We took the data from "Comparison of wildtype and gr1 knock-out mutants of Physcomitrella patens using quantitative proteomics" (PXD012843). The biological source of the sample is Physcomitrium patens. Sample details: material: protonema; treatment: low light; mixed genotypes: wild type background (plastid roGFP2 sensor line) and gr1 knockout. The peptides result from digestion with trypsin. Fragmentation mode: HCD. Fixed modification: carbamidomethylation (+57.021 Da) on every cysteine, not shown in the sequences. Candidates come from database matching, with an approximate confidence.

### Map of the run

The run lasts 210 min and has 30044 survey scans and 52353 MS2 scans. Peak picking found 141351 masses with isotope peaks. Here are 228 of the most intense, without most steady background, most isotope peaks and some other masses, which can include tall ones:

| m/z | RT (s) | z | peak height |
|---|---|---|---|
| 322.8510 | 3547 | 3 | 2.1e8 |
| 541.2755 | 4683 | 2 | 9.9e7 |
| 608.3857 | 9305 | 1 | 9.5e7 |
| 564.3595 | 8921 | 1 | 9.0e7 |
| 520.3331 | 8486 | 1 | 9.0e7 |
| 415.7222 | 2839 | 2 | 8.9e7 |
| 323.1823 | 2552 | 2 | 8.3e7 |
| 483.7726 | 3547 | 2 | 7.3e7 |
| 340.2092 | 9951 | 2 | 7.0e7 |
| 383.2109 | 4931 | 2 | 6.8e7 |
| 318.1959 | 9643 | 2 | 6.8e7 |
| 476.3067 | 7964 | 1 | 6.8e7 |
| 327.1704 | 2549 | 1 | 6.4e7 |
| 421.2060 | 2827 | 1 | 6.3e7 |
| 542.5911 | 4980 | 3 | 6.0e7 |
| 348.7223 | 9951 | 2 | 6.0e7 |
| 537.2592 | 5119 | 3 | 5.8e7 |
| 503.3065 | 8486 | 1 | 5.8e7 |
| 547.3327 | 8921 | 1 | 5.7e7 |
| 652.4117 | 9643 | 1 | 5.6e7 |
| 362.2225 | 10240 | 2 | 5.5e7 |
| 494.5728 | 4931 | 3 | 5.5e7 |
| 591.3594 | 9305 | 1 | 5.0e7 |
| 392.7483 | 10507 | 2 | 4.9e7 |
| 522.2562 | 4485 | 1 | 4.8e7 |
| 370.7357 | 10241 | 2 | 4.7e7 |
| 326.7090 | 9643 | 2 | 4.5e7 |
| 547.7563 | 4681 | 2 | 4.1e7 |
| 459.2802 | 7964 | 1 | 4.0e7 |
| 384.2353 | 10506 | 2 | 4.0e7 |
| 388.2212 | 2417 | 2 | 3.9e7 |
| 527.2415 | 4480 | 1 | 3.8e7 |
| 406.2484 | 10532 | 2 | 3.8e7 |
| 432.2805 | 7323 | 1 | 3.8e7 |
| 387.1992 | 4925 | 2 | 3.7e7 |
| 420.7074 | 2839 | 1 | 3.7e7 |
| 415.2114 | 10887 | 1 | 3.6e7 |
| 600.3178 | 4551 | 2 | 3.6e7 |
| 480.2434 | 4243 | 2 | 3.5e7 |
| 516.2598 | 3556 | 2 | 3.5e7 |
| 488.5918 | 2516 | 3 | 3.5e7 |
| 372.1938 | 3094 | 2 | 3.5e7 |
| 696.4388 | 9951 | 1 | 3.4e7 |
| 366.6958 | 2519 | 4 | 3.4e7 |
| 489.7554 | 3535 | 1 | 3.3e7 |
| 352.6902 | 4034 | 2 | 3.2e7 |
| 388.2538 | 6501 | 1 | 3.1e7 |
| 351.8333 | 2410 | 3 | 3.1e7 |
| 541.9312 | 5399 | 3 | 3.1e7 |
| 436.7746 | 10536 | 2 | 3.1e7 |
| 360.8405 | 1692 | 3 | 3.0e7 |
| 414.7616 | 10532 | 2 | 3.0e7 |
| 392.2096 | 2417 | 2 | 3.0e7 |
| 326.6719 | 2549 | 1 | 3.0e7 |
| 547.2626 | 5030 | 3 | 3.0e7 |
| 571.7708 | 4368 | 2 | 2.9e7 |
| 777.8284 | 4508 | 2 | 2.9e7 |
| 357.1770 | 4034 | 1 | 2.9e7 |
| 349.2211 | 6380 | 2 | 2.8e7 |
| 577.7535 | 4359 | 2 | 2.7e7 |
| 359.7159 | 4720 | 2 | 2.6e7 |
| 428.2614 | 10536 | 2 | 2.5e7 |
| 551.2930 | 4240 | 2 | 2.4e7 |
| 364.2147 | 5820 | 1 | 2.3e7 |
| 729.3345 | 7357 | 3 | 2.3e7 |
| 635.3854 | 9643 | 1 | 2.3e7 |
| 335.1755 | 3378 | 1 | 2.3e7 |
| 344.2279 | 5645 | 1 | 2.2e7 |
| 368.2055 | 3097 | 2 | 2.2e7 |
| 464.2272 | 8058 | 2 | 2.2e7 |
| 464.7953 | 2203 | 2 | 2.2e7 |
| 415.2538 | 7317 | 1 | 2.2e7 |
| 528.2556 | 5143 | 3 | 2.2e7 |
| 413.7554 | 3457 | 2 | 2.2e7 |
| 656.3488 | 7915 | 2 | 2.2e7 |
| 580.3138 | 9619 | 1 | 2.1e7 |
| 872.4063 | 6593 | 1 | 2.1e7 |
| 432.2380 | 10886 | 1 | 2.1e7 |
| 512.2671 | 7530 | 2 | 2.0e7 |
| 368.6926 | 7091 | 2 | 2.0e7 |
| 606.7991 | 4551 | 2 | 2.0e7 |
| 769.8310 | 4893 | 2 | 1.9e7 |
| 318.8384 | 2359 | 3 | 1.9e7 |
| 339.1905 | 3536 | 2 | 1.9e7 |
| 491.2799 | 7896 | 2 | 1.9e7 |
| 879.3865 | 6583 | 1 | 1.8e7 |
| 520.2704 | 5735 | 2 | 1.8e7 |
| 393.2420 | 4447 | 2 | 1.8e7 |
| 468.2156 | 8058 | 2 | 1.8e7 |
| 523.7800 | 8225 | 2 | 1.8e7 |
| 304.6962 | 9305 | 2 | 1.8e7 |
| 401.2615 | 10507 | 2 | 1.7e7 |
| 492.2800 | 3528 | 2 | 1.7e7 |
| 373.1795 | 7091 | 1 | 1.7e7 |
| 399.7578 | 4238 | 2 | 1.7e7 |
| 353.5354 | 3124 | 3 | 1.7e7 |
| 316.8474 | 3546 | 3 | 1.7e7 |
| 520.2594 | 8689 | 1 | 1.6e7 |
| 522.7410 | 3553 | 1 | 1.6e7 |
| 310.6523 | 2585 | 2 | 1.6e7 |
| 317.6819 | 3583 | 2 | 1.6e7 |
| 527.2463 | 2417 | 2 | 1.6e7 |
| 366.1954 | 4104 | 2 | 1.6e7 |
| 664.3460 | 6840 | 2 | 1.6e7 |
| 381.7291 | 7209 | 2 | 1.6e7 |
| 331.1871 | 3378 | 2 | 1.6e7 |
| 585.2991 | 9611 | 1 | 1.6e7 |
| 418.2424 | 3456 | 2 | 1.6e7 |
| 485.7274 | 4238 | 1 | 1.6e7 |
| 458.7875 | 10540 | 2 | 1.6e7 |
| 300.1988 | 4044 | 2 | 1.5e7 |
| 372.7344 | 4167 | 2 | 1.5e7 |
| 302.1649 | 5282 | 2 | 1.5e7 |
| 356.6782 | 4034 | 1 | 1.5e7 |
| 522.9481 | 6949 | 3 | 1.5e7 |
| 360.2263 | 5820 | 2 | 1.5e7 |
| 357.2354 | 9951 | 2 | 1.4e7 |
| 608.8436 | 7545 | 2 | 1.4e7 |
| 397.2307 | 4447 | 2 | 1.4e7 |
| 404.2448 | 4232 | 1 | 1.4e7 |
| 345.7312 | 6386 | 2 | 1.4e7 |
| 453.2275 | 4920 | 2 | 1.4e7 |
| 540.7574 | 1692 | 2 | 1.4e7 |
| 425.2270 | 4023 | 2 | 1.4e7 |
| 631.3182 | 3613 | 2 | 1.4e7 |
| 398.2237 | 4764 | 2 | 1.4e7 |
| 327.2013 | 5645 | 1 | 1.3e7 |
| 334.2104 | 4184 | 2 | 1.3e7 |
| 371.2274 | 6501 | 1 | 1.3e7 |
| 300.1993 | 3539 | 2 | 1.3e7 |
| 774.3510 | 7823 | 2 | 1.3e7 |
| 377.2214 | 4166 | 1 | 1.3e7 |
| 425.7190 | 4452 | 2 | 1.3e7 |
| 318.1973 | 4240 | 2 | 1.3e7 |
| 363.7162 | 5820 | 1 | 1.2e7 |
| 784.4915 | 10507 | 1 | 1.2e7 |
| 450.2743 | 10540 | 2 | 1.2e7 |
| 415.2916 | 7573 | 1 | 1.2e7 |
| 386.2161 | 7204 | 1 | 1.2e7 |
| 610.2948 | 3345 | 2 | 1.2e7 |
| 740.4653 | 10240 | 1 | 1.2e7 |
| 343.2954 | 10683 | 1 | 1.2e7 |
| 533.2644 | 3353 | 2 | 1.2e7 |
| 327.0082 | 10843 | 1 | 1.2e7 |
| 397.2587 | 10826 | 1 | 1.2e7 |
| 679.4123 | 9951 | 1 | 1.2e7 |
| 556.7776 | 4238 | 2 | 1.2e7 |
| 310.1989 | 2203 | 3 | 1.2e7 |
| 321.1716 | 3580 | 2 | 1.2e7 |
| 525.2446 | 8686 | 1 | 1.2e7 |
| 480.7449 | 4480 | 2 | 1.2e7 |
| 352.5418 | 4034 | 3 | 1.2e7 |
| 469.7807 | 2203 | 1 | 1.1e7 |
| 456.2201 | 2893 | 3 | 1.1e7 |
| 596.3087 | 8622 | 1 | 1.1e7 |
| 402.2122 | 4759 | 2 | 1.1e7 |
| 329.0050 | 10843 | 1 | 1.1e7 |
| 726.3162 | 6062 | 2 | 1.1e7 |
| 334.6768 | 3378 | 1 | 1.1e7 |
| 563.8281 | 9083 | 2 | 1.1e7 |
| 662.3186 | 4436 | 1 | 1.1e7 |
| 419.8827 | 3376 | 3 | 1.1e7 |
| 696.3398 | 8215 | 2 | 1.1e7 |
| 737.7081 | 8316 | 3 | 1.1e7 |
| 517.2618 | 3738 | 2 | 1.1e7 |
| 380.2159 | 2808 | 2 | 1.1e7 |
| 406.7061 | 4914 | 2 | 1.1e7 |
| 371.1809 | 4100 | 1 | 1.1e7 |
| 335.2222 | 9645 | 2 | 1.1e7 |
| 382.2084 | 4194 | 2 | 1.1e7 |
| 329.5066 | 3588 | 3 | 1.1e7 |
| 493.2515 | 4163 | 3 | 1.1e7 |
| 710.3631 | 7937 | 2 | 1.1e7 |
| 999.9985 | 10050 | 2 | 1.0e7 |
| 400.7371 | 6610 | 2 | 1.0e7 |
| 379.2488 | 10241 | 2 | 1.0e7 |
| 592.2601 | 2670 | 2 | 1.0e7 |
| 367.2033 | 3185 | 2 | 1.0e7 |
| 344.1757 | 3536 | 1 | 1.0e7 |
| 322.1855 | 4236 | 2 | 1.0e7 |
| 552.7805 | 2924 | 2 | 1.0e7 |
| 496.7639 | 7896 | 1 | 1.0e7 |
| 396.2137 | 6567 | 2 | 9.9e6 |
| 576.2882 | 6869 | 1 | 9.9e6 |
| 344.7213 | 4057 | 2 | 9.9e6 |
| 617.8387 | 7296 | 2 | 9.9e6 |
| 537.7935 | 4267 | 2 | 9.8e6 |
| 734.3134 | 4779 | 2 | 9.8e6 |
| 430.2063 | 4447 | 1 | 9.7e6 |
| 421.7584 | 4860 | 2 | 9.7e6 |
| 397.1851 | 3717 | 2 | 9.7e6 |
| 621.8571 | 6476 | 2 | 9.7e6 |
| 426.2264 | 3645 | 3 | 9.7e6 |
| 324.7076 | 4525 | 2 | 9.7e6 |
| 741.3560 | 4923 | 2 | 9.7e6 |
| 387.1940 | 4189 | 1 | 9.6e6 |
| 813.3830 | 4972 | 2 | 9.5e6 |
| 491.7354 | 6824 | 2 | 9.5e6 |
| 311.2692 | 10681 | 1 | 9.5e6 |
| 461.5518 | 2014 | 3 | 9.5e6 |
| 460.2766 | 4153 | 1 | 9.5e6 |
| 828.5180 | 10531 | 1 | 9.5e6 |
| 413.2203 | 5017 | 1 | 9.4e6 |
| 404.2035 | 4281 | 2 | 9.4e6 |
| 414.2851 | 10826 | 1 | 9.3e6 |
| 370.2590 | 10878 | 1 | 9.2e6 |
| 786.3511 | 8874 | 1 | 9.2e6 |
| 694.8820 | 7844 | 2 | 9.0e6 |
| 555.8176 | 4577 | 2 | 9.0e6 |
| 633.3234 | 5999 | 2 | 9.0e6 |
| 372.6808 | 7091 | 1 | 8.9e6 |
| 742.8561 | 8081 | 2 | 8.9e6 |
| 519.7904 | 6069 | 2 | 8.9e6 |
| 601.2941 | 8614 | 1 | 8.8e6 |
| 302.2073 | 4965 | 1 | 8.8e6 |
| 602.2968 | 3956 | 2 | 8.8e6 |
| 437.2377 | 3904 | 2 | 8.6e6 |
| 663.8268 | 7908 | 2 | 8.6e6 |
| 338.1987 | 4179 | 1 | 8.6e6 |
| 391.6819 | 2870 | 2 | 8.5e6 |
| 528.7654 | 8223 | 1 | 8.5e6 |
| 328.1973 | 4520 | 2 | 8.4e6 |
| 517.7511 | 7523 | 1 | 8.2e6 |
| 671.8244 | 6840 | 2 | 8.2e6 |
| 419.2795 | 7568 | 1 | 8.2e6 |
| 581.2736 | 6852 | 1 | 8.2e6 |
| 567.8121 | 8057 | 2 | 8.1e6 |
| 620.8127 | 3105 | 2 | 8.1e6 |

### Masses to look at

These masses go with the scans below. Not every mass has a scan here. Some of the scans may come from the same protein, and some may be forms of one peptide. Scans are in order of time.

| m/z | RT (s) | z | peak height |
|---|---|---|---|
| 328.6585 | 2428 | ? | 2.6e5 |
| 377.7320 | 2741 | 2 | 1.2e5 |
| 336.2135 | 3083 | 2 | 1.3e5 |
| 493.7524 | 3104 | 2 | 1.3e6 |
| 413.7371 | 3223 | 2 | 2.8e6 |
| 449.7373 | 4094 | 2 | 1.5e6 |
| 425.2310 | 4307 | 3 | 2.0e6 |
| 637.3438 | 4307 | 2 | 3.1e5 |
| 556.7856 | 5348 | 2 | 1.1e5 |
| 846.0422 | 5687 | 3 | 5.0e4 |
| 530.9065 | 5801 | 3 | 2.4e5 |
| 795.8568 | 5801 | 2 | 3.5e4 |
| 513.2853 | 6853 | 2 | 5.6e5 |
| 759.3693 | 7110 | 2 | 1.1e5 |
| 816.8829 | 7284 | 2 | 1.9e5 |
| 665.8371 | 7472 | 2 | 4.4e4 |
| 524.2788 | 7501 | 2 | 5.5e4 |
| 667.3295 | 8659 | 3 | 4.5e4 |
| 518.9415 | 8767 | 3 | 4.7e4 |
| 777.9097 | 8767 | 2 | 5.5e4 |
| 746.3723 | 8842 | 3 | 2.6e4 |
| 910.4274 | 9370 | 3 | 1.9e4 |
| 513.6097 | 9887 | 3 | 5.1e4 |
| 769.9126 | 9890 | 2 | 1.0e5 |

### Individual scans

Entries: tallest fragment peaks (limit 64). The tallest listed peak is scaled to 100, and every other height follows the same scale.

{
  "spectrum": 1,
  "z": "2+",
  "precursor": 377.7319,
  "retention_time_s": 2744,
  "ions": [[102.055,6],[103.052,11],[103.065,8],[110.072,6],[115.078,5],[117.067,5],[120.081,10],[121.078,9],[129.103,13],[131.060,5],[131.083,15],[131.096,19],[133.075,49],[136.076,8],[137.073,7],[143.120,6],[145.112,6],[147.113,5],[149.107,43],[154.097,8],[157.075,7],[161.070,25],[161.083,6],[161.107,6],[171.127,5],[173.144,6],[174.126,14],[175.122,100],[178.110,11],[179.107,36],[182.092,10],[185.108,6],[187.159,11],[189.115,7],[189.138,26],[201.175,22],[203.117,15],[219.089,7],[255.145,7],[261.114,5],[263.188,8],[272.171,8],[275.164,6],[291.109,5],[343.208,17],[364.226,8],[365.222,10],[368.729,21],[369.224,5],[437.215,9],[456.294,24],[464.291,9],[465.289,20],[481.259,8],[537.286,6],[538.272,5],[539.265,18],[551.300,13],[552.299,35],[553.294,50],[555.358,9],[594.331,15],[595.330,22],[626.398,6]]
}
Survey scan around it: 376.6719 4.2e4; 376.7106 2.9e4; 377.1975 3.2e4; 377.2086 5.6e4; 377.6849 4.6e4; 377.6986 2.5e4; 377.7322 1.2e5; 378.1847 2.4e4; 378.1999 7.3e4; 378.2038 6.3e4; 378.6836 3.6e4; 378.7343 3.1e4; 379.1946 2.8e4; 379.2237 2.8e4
Candidates:
1. QAVLAPR, probability 99%
Annotation:
| m/z | ion |
|---|---|
| 175.122 | y1+ |
| 182.092 | b2-H2O+ |
| 255.145 | y2-NH3+ |
| 272.171 | y2+ |
| 343.208 | y3+ |
| 368.729 | precursor-H2O++ |
| 369.224 | precursor-NH3++ |
| 456.294 | y4+ |
| 555.358 | y5+ |
| 626.398 | y6+ |

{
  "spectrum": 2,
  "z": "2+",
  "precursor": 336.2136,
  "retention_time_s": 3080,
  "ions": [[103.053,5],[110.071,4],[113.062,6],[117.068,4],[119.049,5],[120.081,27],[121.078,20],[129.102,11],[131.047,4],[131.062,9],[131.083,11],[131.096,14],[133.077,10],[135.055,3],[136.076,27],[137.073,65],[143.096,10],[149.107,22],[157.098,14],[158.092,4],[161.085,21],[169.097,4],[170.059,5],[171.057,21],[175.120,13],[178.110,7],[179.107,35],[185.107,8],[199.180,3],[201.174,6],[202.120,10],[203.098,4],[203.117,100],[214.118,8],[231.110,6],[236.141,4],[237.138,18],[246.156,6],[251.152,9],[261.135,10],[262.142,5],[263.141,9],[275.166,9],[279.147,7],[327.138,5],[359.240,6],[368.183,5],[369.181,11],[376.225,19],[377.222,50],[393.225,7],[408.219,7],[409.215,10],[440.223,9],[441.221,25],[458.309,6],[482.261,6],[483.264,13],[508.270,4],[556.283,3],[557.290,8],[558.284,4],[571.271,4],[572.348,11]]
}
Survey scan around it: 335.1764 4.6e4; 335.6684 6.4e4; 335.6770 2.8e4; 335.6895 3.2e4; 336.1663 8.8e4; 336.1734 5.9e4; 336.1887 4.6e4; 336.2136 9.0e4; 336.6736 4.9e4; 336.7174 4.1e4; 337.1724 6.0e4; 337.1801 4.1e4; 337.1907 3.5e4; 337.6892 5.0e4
Candidates: unknown

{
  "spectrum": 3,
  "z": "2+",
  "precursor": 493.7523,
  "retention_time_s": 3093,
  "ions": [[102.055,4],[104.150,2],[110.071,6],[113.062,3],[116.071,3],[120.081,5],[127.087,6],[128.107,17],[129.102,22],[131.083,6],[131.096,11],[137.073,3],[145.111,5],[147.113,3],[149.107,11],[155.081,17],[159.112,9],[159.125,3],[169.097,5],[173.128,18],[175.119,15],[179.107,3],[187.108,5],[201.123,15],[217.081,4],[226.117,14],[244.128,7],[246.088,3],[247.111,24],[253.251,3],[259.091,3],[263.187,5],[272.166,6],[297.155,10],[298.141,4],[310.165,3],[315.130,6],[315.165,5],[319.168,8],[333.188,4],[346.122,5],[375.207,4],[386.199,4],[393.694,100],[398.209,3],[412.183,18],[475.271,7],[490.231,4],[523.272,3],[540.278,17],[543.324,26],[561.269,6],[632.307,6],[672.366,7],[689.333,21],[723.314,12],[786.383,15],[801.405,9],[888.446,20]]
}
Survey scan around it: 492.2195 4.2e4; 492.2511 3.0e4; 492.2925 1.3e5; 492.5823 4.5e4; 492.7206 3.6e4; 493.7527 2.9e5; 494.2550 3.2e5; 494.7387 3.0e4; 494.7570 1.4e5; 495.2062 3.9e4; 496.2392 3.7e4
Candidates:
1. VTPGAADKPM, probability 99%
Annotation:
| m/z | ion |
|---|---|
| 173.128 | a2+ |
| 201.123 | b2+ |
| 226.117 | internal PGA |
| 247.111 | y2+ |
| 297.155 | internal PGAA |
| 315.130 | internal GAAD |
| 315.165 | internal ADK |
| 375.207 | y3+ |
| 393.694 | y8++ |
| 412.183 | internal PGAAD |
| 490.231 | y4+ |
| 540.278 | internal PGAADK |
| 561.269 | y5+ |
| 632.307 | y6+ |
| 689.333 | y7+ |
| 786.383 | y8+ |

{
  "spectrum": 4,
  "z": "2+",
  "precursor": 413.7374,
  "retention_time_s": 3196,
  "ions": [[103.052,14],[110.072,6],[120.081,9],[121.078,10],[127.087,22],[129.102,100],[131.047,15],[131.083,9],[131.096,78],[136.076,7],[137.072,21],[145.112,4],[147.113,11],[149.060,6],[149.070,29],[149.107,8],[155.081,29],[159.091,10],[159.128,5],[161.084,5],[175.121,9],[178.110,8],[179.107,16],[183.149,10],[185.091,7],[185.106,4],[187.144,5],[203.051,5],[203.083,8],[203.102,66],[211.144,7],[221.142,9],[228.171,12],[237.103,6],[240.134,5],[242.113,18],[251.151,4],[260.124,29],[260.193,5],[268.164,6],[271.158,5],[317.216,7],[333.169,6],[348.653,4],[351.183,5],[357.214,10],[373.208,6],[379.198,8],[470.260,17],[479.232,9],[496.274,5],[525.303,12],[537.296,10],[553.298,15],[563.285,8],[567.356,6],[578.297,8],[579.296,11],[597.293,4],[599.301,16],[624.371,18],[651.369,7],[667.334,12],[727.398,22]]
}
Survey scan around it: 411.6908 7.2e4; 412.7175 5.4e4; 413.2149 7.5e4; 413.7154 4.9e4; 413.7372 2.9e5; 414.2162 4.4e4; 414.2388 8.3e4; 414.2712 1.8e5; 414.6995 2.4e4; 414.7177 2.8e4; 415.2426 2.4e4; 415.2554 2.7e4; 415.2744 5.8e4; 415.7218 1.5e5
Candidates:
1. VKEPLGPS, probability 99%
Annotation:
| m/z | ion |
|---|---|
| 185.091 | y2-H2O+ |
| 203.102 | y2+ |
| 211.144 | b2-NH3+ |
| 228.171 | b2+ |
| 242.113 | y3-H2O+ |
| 260.124 | y3+ |
| 268.164 | internal PLG |
| 357.214 | b3+ |
| 373.208 | y4+ |
| 470.260 | y5+ |
| 599.301 | y6+ |
| 624.371 | b6+ |
| 727.398 | y7+ |

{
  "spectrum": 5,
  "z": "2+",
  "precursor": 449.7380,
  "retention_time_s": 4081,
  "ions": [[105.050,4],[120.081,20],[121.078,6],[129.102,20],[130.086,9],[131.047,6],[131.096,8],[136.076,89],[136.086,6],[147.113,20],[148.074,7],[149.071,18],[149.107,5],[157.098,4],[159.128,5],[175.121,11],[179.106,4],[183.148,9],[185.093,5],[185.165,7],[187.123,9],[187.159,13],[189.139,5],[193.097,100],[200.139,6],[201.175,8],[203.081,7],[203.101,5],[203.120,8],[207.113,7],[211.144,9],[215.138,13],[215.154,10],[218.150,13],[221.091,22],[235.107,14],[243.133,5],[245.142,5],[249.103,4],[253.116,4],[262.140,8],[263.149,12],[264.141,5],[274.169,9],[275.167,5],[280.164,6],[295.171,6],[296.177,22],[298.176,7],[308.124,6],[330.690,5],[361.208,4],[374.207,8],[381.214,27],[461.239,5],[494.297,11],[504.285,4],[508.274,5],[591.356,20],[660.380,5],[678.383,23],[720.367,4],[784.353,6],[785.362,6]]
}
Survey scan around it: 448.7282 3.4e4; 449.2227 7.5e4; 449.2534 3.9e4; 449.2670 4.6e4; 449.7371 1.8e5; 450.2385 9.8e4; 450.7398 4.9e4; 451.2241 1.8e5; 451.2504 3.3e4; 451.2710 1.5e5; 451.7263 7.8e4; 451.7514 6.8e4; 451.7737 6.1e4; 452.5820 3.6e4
Candidates:
1. GYSPIYAK, probability 99%
Annotation:
| m/z | ion |
|---|---|
| 129.102 | y1-H2O+ |
| 130.086 | y1-NH3+ |
| 136.076 | immonium Y |
| 147.113 | y1+ |
| 157.098 | internal SP-CO |
| 183.148 | internal PI-CO |
| 185.093 | internal SP |
| 193.097 | a2+ |
| 200.139 | y2-H2O+ |
| 203.081 | b2-H2O+ |
| 207.113 | internal YA-CO |
| 211.144 | internal PI |
| 218.150 | y2+ |
| 221.091 | b2+ |
| 235.107 | internal YA |
| 280.164 | internal SPI-H2O |
| 296.177 | y5++ |
| 298.176 | internal SPI |
| 308.124 | b3+ |
| 330.690 | y6-H2O++ |
| 374.207 | internal PIY |
| 381.214 | y3+ |
| 461.239 | internal YSPI |
| 494.297 | y4+ |
| 591.356 | y5+ |
| 678.383 | y6+ |

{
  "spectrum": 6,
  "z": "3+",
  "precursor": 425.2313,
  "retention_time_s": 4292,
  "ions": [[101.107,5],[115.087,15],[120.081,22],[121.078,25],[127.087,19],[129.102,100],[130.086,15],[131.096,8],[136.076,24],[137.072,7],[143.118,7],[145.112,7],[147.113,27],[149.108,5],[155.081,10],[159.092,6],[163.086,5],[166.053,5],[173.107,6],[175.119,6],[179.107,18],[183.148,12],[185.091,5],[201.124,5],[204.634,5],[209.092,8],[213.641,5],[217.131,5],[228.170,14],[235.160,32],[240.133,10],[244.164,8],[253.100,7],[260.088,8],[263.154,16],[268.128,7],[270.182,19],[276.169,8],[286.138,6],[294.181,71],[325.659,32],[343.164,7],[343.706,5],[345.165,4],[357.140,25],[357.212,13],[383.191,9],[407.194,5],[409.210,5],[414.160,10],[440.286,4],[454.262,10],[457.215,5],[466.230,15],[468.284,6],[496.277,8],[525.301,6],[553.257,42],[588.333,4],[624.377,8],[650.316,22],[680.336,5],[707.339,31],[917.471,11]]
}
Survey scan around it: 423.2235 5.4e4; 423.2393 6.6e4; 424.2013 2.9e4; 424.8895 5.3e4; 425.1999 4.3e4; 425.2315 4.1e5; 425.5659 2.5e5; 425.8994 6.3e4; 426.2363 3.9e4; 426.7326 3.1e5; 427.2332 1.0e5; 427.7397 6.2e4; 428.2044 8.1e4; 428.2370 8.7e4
Relative to scan 4, the neutral mass is about 447.21 Da heavier. The peaks in common include that scan's b2+, b3+ and b6+. Shifted by that mass: scan 4's y2+ to 650.316 (y6+ here), y3+ to 707.339 (y7+ here), y5+ to 917.471 (y9+ here).
Candidates:
1. VKEPLGPSGDFK, probability 99%
Annotation:
| m/z | ion |
|---|---|
| 101.107 | immonium K |
| 120.081 | immonium F |
| 127.087 | internal GP-CO |
| 129.102 | y1-H2O+ |
| 130.086 | y1-NH3+ |
| 147.113 | y1+ |
| 155.081 | internal GP |
| 179.107 | b3++ |
| 185.091 | internal PS |
| 228.170 | b2+ |
| 260.088 | internal SGD |
| 268.128 | y5-H2O++ |
| 276.169 | y2-H2O+ |
| 294.181 | y2+ |
| 325.659 | y6++ |
| 345.165 | y7-H2O++ |
| 357.140 | internal PSGD |
| 357.212 | b3+ |
| 409.210 | y3+ |
| 454.262 | b4+ |
| 466.230 | y4+ |
| 468.284 | internal KEPL |
| 553.257 | y5+ |
| 624.377 | b6+ |
| 650.316 | y6+ |
| 707.339 | y7+ |
| 917.471 | y9+ |

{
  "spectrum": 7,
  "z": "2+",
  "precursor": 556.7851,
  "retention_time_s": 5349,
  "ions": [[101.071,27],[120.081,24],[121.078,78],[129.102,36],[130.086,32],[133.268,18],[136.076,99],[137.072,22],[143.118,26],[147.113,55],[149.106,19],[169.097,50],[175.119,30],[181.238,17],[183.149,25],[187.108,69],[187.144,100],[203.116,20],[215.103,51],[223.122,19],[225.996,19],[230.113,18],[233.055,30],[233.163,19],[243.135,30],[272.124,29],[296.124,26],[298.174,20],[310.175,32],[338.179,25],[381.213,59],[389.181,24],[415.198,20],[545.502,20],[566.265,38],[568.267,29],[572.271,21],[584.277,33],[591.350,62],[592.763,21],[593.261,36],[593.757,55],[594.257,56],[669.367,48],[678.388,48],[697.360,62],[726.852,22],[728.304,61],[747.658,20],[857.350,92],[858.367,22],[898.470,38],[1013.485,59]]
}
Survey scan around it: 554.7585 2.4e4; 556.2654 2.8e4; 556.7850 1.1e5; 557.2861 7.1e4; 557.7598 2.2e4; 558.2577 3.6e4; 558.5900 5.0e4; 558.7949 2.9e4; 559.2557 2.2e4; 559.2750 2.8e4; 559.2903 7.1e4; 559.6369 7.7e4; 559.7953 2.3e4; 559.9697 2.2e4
Compared with scan 5, the neutral mass is about 214.09 Da heavier. The peaks in common include that scan's y1+, y3+, y5+ and y6+.
Candidates:
1. VDGYSPIYAK, probability 99%
Annotation:
| m/z | ion |
|---|---|
| 129.102 | y1-H2O+ |
| 130.086 | y1-NH3+ |
| 136.076 | immonium Y |
| 147.113 | y1+ |
| 187.108 | a2+ |
| 215.103 | b2+ |
| 272.124 | b3+ |
| 298.174 | internal SPI |
| 381.213 | y3+ |
| 591.350 | y5+ |
| 678.388 | y6+ |
| 898.470 | y8+ |
| 1013.485 | y9+ |

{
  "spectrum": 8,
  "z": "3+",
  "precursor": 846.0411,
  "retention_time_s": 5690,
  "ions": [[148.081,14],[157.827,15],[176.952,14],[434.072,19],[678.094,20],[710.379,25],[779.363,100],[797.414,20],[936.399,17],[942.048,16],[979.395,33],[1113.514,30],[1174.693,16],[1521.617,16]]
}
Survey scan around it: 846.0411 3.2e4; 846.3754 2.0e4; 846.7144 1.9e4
Candidates:
1. MYQGGAGGEGAPPSYGGSDSPPSGAGPK, probability 60%
Annotation:
| m/z | ion |
|---|---|
| 710.379 | y8+ |
| 779.363 | y17++ |
| 797.414 | y9+ |
| 979.395 | b11+ |
| 1113.514 | y13+ |

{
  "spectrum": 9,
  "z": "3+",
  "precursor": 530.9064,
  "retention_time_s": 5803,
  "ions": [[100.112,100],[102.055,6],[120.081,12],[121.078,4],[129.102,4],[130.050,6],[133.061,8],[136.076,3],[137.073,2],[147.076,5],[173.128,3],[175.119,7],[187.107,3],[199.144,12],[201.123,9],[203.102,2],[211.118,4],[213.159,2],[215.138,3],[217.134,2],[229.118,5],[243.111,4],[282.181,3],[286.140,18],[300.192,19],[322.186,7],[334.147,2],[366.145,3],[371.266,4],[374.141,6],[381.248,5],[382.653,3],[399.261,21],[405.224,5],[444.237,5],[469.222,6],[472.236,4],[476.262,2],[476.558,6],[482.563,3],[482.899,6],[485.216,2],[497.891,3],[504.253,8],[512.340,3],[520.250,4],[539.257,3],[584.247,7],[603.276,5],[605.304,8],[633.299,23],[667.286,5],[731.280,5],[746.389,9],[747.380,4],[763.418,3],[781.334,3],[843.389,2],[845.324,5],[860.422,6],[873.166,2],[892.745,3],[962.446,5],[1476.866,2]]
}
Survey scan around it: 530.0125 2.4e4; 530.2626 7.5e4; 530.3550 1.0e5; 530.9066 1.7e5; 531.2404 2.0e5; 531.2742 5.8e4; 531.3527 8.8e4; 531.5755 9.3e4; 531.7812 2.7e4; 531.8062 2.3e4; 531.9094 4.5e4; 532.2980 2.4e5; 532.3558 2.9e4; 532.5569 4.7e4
Candidates:
1. ARFEELNM(ox)DM(ox)FR, probability 99%
Annotation:
| m/z | ion |
|---|---|
| 102.055 | immonium E |
| 120.081 | immonium F |
| 175.119 | y1+ |
| 211.118 | b2-NH3+ |
| 322.186 | y2+ |
| 334.147 | y5-CH4SO++ |
| 366.145 | y5++ |
| 405.224 | y3-CH4SO+ |
| 469.222 | y3+ |
| 476.262 | a4+ |
| 504.253 | b4+ |
| 520.250 | y4-CH4SO+ |
| 584.247 | y4+ |
| 605.304 | a5+ |
| 633.299 | b5+ |
| 667.286 | y5-CH4SO+ |
| 731.280 | y5+ |
| 746.389 | b6+ |
| 843.389 | b7-NH3+ |
| 845.324 | y6+ |
| 860.422 | b7+ |

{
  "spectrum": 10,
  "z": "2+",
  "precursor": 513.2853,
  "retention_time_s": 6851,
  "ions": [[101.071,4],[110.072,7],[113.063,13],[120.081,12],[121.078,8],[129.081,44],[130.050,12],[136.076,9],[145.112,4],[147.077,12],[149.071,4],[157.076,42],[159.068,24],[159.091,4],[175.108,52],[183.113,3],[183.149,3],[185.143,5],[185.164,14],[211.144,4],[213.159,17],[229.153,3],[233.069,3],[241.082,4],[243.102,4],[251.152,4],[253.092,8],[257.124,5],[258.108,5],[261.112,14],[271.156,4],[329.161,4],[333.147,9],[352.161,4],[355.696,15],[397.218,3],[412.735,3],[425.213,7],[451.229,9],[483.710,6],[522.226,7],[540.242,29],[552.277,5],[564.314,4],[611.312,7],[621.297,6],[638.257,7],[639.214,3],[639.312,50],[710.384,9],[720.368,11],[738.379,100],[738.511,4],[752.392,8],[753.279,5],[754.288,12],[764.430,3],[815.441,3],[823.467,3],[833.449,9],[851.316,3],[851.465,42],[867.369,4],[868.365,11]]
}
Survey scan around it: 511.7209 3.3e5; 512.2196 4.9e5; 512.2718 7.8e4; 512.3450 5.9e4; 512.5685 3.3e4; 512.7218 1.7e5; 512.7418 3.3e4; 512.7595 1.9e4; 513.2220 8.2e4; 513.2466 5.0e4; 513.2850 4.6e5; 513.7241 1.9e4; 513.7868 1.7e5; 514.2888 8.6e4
Candidates:
1. SSIHDVVLVG, probability 99%
Annotation:
| m/z | ion |
|---|---|
| 110.072 | immonium H |
| 147.077 | a2+ |
| 175.108 | y2+ |
| 185.164 | internal VL-CO |
| 213.159 | internal VL |
| 251.152 | internal IH |
| 253.092 | internal HD |
| 352.161 | internal HDV |
| 397.218 | a4+ |
| 425.213 | b4+ |
| 451.229 | internal HDVV |
| 522.226 | b5-H2O+ |
| 540.242 | b5+ |
| 611.312 | a6+ |
| 621.297 | b6-H2O+ |
| 639.312 | b6+ |
| 710.384 | a7+ |
| 720.368 | b7-H2O+ |
| 738.379 | b7+ |
| 823.467 | a8+ |
| 833.449 | b8-H2O+ |
| 851.465 | b8+ |

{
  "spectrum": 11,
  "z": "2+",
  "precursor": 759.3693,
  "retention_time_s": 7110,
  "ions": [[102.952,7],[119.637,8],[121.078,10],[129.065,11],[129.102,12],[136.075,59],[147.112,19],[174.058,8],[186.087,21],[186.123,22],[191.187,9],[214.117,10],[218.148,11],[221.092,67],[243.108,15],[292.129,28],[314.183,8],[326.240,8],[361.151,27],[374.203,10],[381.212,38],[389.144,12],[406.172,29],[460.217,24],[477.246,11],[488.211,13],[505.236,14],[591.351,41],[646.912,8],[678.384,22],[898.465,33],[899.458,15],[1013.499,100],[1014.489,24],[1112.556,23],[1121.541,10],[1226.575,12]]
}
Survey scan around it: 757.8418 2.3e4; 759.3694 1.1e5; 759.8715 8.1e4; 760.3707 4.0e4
Compared with scan 7, the neutral mass is about 405.17 Da heavier. The peaks in common include scan 7's y1+, y3+, y5+, y6+, y8+ and y9+.
Candidates:
1. YGANVDGYSPIYAK, probability 99%
Annotation:
| m/z | ion |
|---|---|
| 129.065 | internal GA |
| 129.102 | y1-H2O+ |
| 136.075 | immonium Y |
| 147.112 | y1+ |
| 186.087 | internal AN |
| 186.123 | internal NV-CO |
| 214.117 | internal NV |
| 218.148 | y2+ |
| 221.092 | b2+ |
| 243.108 | internal GAN |
| 292.129 | b3+ |
| 381.212 | y3+ |
| 389.144 | b4-NH3+ |
| 406.172 | b4+ |
| 477.246 | a5+ |
| 488.211 | b5-NH3+ |
| 505.236 | b5+ |
| 591.351 | y5+ |
| 678.384 | y6+ |
| 898.465 | y8+ |
| 1013.499 | y9+ |
| 1112.556 | y10+ |

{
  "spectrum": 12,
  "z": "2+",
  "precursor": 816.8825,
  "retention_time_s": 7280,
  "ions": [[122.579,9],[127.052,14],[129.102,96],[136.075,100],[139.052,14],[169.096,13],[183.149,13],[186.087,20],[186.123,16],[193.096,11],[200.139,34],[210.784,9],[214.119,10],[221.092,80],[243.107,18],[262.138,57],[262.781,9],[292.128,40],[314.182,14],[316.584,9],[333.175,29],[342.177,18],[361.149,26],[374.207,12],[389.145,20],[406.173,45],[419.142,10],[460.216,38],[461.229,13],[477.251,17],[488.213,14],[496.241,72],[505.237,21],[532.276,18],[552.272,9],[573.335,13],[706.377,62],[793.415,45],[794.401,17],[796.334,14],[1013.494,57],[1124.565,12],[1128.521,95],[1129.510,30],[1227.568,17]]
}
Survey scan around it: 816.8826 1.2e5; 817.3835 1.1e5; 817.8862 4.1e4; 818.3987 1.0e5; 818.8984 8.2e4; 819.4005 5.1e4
Compared with scan 11, the neutral mass is about 115.03 Da heavier. Recurring here: scan 11's b2+, b3+, b4+ and b5+. Moved by the same mass: scan 11's y1+ to 262.138 (y2+ here), y2+ to 333.175 (y3+ here), y3+ to 496.241 (y4+ here), y5+ to 706.377 (y6+ here), y6+ to 793.415 (y7+ here).
Candidates:
1. YGANVDGYSPIYAKD, probability 99%
Annotation:
| m/z | ion |
|---|---|
| 136.075 | immonium Y |
| 186.087 | internal AN |
| 186.123 | internal NV-CO |
| 193.096 | a2+ |
| 200.139 | internal AK |
| 214.119 | internal NV |
| 221.092 | b2+ |
| 243.107 | internal GAN |
| 262.138 | y2+ |
| 292.128 | b3+ |
| 333.175 | y3+ |
| 342.177 | internal GANV |
| 374.207 | internal PIY |
| 389.145 | b4-NH3+ |
| 406.173 | b4+ |
| 488.213 | b5-NH3+ |
| 496.241 | y4+ |
| 505.237 | b5+ |
| 573.335 | internal PIYAK |
| 706.377 | y6+ |
| 793.415 | y7+ |
| 1013.494 | y9+ |
| 1128.521 | y10+ |
| 1227.568 | y11+ |

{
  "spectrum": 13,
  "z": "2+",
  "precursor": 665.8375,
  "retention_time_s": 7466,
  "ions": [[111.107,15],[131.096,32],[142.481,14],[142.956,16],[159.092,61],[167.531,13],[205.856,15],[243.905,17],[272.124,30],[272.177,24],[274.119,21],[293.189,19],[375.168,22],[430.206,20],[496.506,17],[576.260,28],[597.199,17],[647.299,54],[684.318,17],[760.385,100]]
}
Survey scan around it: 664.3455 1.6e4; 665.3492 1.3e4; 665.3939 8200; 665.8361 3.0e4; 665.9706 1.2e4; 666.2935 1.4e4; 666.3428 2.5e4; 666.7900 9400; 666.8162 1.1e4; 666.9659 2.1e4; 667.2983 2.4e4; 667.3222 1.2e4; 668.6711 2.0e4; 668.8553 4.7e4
Candidates:
1. VGDWIIAGENEK, probability 90%
Annotation:
| m/z | ion |
|---|---|
| 159.092 | immonium W |
| 272.124 | b3+ |
| 576.260 | y5+ |
| 647.299 | y6+ |
| 760.385 | y7+ |

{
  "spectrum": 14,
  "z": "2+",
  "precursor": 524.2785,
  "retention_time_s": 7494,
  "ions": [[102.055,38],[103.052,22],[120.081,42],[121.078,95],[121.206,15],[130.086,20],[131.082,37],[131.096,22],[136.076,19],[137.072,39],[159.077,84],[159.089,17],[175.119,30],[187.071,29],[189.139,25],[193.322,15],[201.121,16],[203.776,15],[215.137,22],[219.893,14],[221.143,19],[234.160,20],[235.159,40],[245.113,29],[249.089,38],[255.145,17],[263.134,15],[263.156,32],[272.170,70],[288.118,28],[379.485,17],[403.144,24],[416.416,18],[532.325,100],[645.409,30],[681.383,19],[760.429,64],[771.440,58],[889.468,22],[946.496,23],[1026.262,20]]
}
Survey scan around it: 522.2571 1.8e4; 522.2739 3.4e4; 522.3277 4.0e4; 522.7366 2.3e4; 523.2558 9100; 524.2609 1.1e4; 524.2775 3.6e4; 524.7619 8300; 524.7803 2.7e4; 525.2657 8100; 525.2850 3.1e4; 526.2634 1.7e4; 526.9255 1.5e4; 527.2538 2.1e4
Candidates:
1. TGEDIFLPR, probability 99%
Annotation:
| m/z | ion |
|---|---|
| 102.055 | immonium E |
| 120.081 | immonium F |
| 131.082 | a2+ |
| 159.077 | b2+ |
| 175.119 | y1+ |
| 187.071 | internal GE |
| 255.145 | y2-NH3+ |
| 272.170 | y2+ |
| 288.118 | b3+ |
| 403.144 | b4+ |
| 532.325 | y4+ |
| 645.409 | y5+ |
| 760.429 | y6+ |
| 889.468 | y7+ |
| 946.496 | y8+ |

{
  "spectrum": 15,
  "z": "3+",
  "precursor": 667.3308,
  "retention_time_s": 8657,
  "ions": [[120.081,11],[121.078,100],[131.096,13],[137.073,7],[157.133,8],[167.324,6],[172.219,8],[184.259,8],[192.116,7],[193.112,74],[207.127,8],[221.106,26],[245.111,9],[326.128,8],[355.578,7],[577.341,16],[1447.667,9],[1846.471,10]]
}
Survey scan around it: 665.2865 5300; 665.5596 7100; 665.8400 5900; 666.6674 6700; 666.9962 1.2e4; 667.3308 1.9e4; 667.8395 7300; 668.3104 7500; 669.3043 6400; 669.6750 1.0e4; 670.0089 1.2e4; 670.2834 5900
Candidates: no reliable match

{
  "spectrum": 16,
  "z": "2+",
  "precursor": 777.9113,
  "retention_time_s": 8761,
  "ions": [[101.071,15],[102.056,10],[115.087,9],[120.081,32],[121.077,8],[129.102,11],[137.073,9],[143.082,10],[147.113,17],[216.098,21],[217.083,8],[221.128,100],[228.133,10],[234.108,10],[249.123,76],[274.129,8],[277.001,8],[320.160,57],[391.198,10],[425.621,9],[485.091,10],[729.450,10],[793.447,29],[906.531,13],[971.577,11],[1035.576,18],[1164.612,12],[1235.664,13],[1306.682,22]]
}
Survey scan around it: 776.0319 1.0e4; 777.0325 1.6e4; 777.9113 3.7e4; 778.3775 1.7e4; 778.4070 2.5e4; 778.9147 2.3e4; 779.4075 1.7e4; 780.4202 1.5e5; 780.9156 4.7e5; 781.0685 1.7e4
Candidates:
1. TFAAEEISSM(ox)VLIK, probability 99%
Annotation:
| m/z | ion |
|---|---|
| 102.056 | immonium E |
| 115.087 | internal AA-CO |
| 120.081 | immonium F |
| 129.102 | y1-H2O+ |
| 143.082 | internal AA |
| 147.113 | y1+ |
| 221.128 | a2+ |
| 249.123 | b2+ |
| 320.160 | b3+ |
| 391.198 | b4+ |
| 729.450 | y7-CH4SO+ |
| 793.447 | y7+ |
| 906.531 | y8+ |
| 971.577 | y9-CH4SO+ |
| 1035.576 | y9+ |
| 1164.612 | y10+ |
| 1235.664 | y11+ |
| 1306.682 | y12+ |

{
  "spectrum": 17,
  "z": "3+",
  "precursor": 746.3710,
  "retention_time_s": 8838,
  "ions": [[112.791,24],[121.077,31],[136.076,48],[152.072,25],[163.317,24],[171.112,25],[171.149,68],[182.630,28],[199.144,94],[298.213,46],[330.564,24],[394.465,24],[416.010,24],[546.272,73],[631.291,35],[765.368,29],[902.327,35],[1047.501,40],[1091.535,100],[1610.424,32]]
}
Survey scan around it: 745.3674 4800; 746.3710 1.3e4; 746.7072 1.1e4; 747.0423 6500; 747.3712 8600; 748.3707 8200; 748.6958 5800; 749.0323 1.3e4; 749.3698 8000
Candidates:
1. VVVIDDYQDVPTQSESALMK, probability 90%
Annotation:
| m/z | ion |
|---|---|
| 136.076 | immonium Y |
| 171.149 | a2+ |
| 199.144 | b2+ |
| 298.213 | b3+ |
| 546.272 | y10++ |
| 765.368 | y7+ |
| 1047.501 | b9+ |
| 1091.535 | y10+ |

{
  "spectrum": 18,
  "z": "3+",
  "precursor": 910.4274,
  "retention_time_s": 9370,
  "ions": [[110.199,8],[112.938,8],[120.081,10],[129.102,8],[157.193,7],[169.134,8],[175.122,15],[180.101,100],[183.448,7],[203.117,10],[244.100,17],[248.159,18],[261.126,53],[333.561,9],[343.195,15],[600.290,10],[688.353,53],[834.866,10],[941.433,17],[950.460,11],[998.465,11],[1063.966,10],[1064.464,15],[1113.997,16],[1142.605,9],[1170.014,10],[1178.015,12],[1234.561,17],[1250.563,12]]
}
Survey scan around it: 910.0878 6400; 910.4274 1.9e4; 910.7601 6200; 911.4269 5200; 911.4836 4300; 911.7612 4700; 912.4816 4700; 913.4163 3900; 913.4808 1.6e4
Candidates:
1. LM(ox)IQTMNPADENKFEFDPLDDTK with an M+1 precursor, probability 90%
Annotation:
| m/z | ion |
|---|---|
| 120.081 | immonium F |
| 129.102 | y1-H2O+ |
| 248.159 | y2+ |
| 261.126 | b2+ |
| 343.195 | internal IQT |
| 688.353 | y6+ |
| 950.460 | y8+ |
| 998.465 | b9-H2O+ |
| 1113.997 | y19++ |
| 1178.015 | y20++ |
| 1234.561 | y21++ |

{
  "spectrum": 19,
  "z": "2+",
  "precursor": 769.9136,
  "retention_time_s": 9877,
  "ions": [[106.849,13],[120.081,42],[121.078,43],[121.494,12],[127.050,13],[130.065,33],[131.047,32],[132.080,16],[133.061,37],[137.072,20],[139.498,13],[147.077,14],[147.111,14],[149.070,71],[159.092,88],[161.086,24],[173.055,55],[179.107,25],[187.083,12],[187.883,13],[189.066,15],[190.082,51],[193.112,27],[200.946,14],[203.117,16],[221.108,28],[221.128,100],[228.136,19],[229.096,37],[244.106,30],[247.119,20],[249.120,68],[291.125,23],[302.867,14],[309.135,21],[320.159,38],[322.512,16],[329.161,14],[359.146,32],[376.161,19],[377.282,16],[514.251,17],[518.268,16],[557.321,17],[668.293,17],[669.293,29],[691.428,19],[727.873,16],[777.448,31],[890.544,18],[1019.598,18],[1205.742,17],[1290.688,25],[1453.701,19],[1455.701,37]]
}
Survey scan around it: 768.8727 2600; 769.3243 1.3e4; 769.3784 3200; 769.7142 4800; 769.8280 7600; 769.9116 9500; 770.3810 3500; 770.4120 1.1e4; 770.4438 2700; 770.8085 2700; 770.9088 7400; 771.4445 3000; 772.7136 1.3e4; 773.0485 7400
Compared with scan 16, this peptide measures about 16.00 Da lighter. Shared peaks include scan 16's b2+, b3+ and y1+. Shifted by that mass: that scan's y7+ to 777.448, y8+ to 890.544, y12+ to 1290.688.
Candidates:
1. TFAAEEISSMVLIK, probability 90%
Annotation:
| m/z | ion |
|---|---|
| 120.081 | immonium F |
| 147.111 | y1+ |
| 221.128 | a2+ |
| 249.120 | b2+ |
| 320.159 | b3+ |
| 777.448 | y7+ |
| 890.544 | y8+ |
| 1290.688 | y12+ |

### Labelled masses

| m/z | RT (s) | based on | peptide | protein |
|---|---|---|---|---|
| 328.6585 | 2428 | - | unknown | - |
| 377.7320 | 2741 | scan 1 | QAVLAPR | Protein kinase domain-containing protein (A0A7I4BJF5) |
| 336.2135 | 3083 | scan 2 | unknown | - |
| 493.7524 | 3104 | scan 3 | VTPGAADKPM | a variant or close relative of Uncharacterized protein (A9RCV9) |
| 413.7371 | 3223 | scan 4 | VKEPLGPS | Photosystem II 10 kDa polypeptide, chloroplastic (A9S1D9) |
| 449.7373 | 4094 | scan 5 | GYSPIYAK | Photosystem II 10 kDa polypeptide, chloroplastic (A9S1D9) |
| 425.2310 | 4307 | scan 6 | VKEPLGPSGDFK | Photosystem II 10 kDa polypeptide, chloroplastic (A9S1D9) |
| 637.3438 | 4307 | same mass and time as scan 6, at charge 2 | VKEPLGPSGDFK | Photosystem II 10 kDa polypeptide, chloroplastic (A9S1D9) |
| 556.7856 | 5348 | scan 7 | VDGYSPIYAK | Photosystem II 10 kDa polypeptide, chloroplastic (A9S1D9) |
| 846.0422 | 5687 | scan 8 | MYQGGAGGEGAPPSYGGSDSPPSGAGPK (uncertain) | Uncharacterized protein (A9RCV9), if the peptide is right |
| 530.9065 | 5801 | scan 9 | ARFEELNM(ox)DM(ox)FR | Uncharacterized protein (A9RCV9) |
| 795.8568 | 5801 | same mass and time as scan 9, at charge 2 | ARFEELNM(ox)DM(ox)FR | Uncharacterized protein (A9RCV9) |
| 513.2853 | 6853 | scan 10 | SSIHDVVLVG | Uncharacterized protein (A9RCV9) |
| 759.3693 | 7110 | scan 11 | YGANVDGYSPIYAK | Photosystem II 10 kDa polypeptide, chloroplastic (A9S1D9) |
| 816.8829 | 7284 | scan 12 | YGANVDGYSPIYAKD | Photosystem II 10 kDa polypeptide, chloroplastic (A9S1D9) |
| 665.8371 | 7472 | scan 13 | VGDWIIAGENEK | Protein kinase domain-containing protein (A0A7I4BJF5) |
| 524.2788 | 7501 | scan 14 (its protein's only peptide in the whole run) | TGEDIFLPR | DUF6817 domain-containing protein (A9SDI0) (rests on one peptide) |
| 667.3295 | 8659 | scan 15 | unknown | - |
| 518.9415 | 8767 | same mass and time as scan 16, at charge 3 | TFAAEEISSM(ox)VLIK | a variant or close relative of Uncharacterized protein (A9RCV9) |
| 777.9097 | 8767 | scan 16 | TFAAEEISSM(ox)VLIK | a variant or close relative of Uncharacterized protein (A9RCV9) |
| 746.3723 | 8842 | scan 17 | VVVIDDYQDVPTQSESALMK | Uncharacterized protein (A9TQ45) |
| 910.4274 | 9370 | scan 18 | LM(ox)IQTMNPADENKFEFDPLDDTK with an M+1 precursor | Catalase (A9U1M6) |
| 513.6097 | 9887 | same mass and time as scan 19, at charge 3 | TFAAEEISSMVLIK | a variant or close relative of Uncharacterized protein (A9RCV9) |
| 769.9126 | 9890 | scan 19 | TFAAEEISSMVLIK | a variant or close relative of Uncharacterized protein (A9RCV9) |

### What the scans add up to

- Scans 1 and 13: 2 peptides of Protein kinase domain-containing protein (LOC112272735, A0A7I4BJF5). These scans cover residues 328-339 and 519-525 of its 685 residues.
- Scans 3, 9, 10, 16 and 19: 4 peptides of Uncharacterized protein (LOC112284680, A9RCV9) or of its close relatives. Scan 8 may belong here too.
- Scans 4, 5, 6, 7, 11 and 12: 6 peptides of Photosystem II 10 kDa polypeptide, chloroplastic (LOC112282976, A9S1D9). These scans cover residues 46-57 and 81-95 of its 137 residues.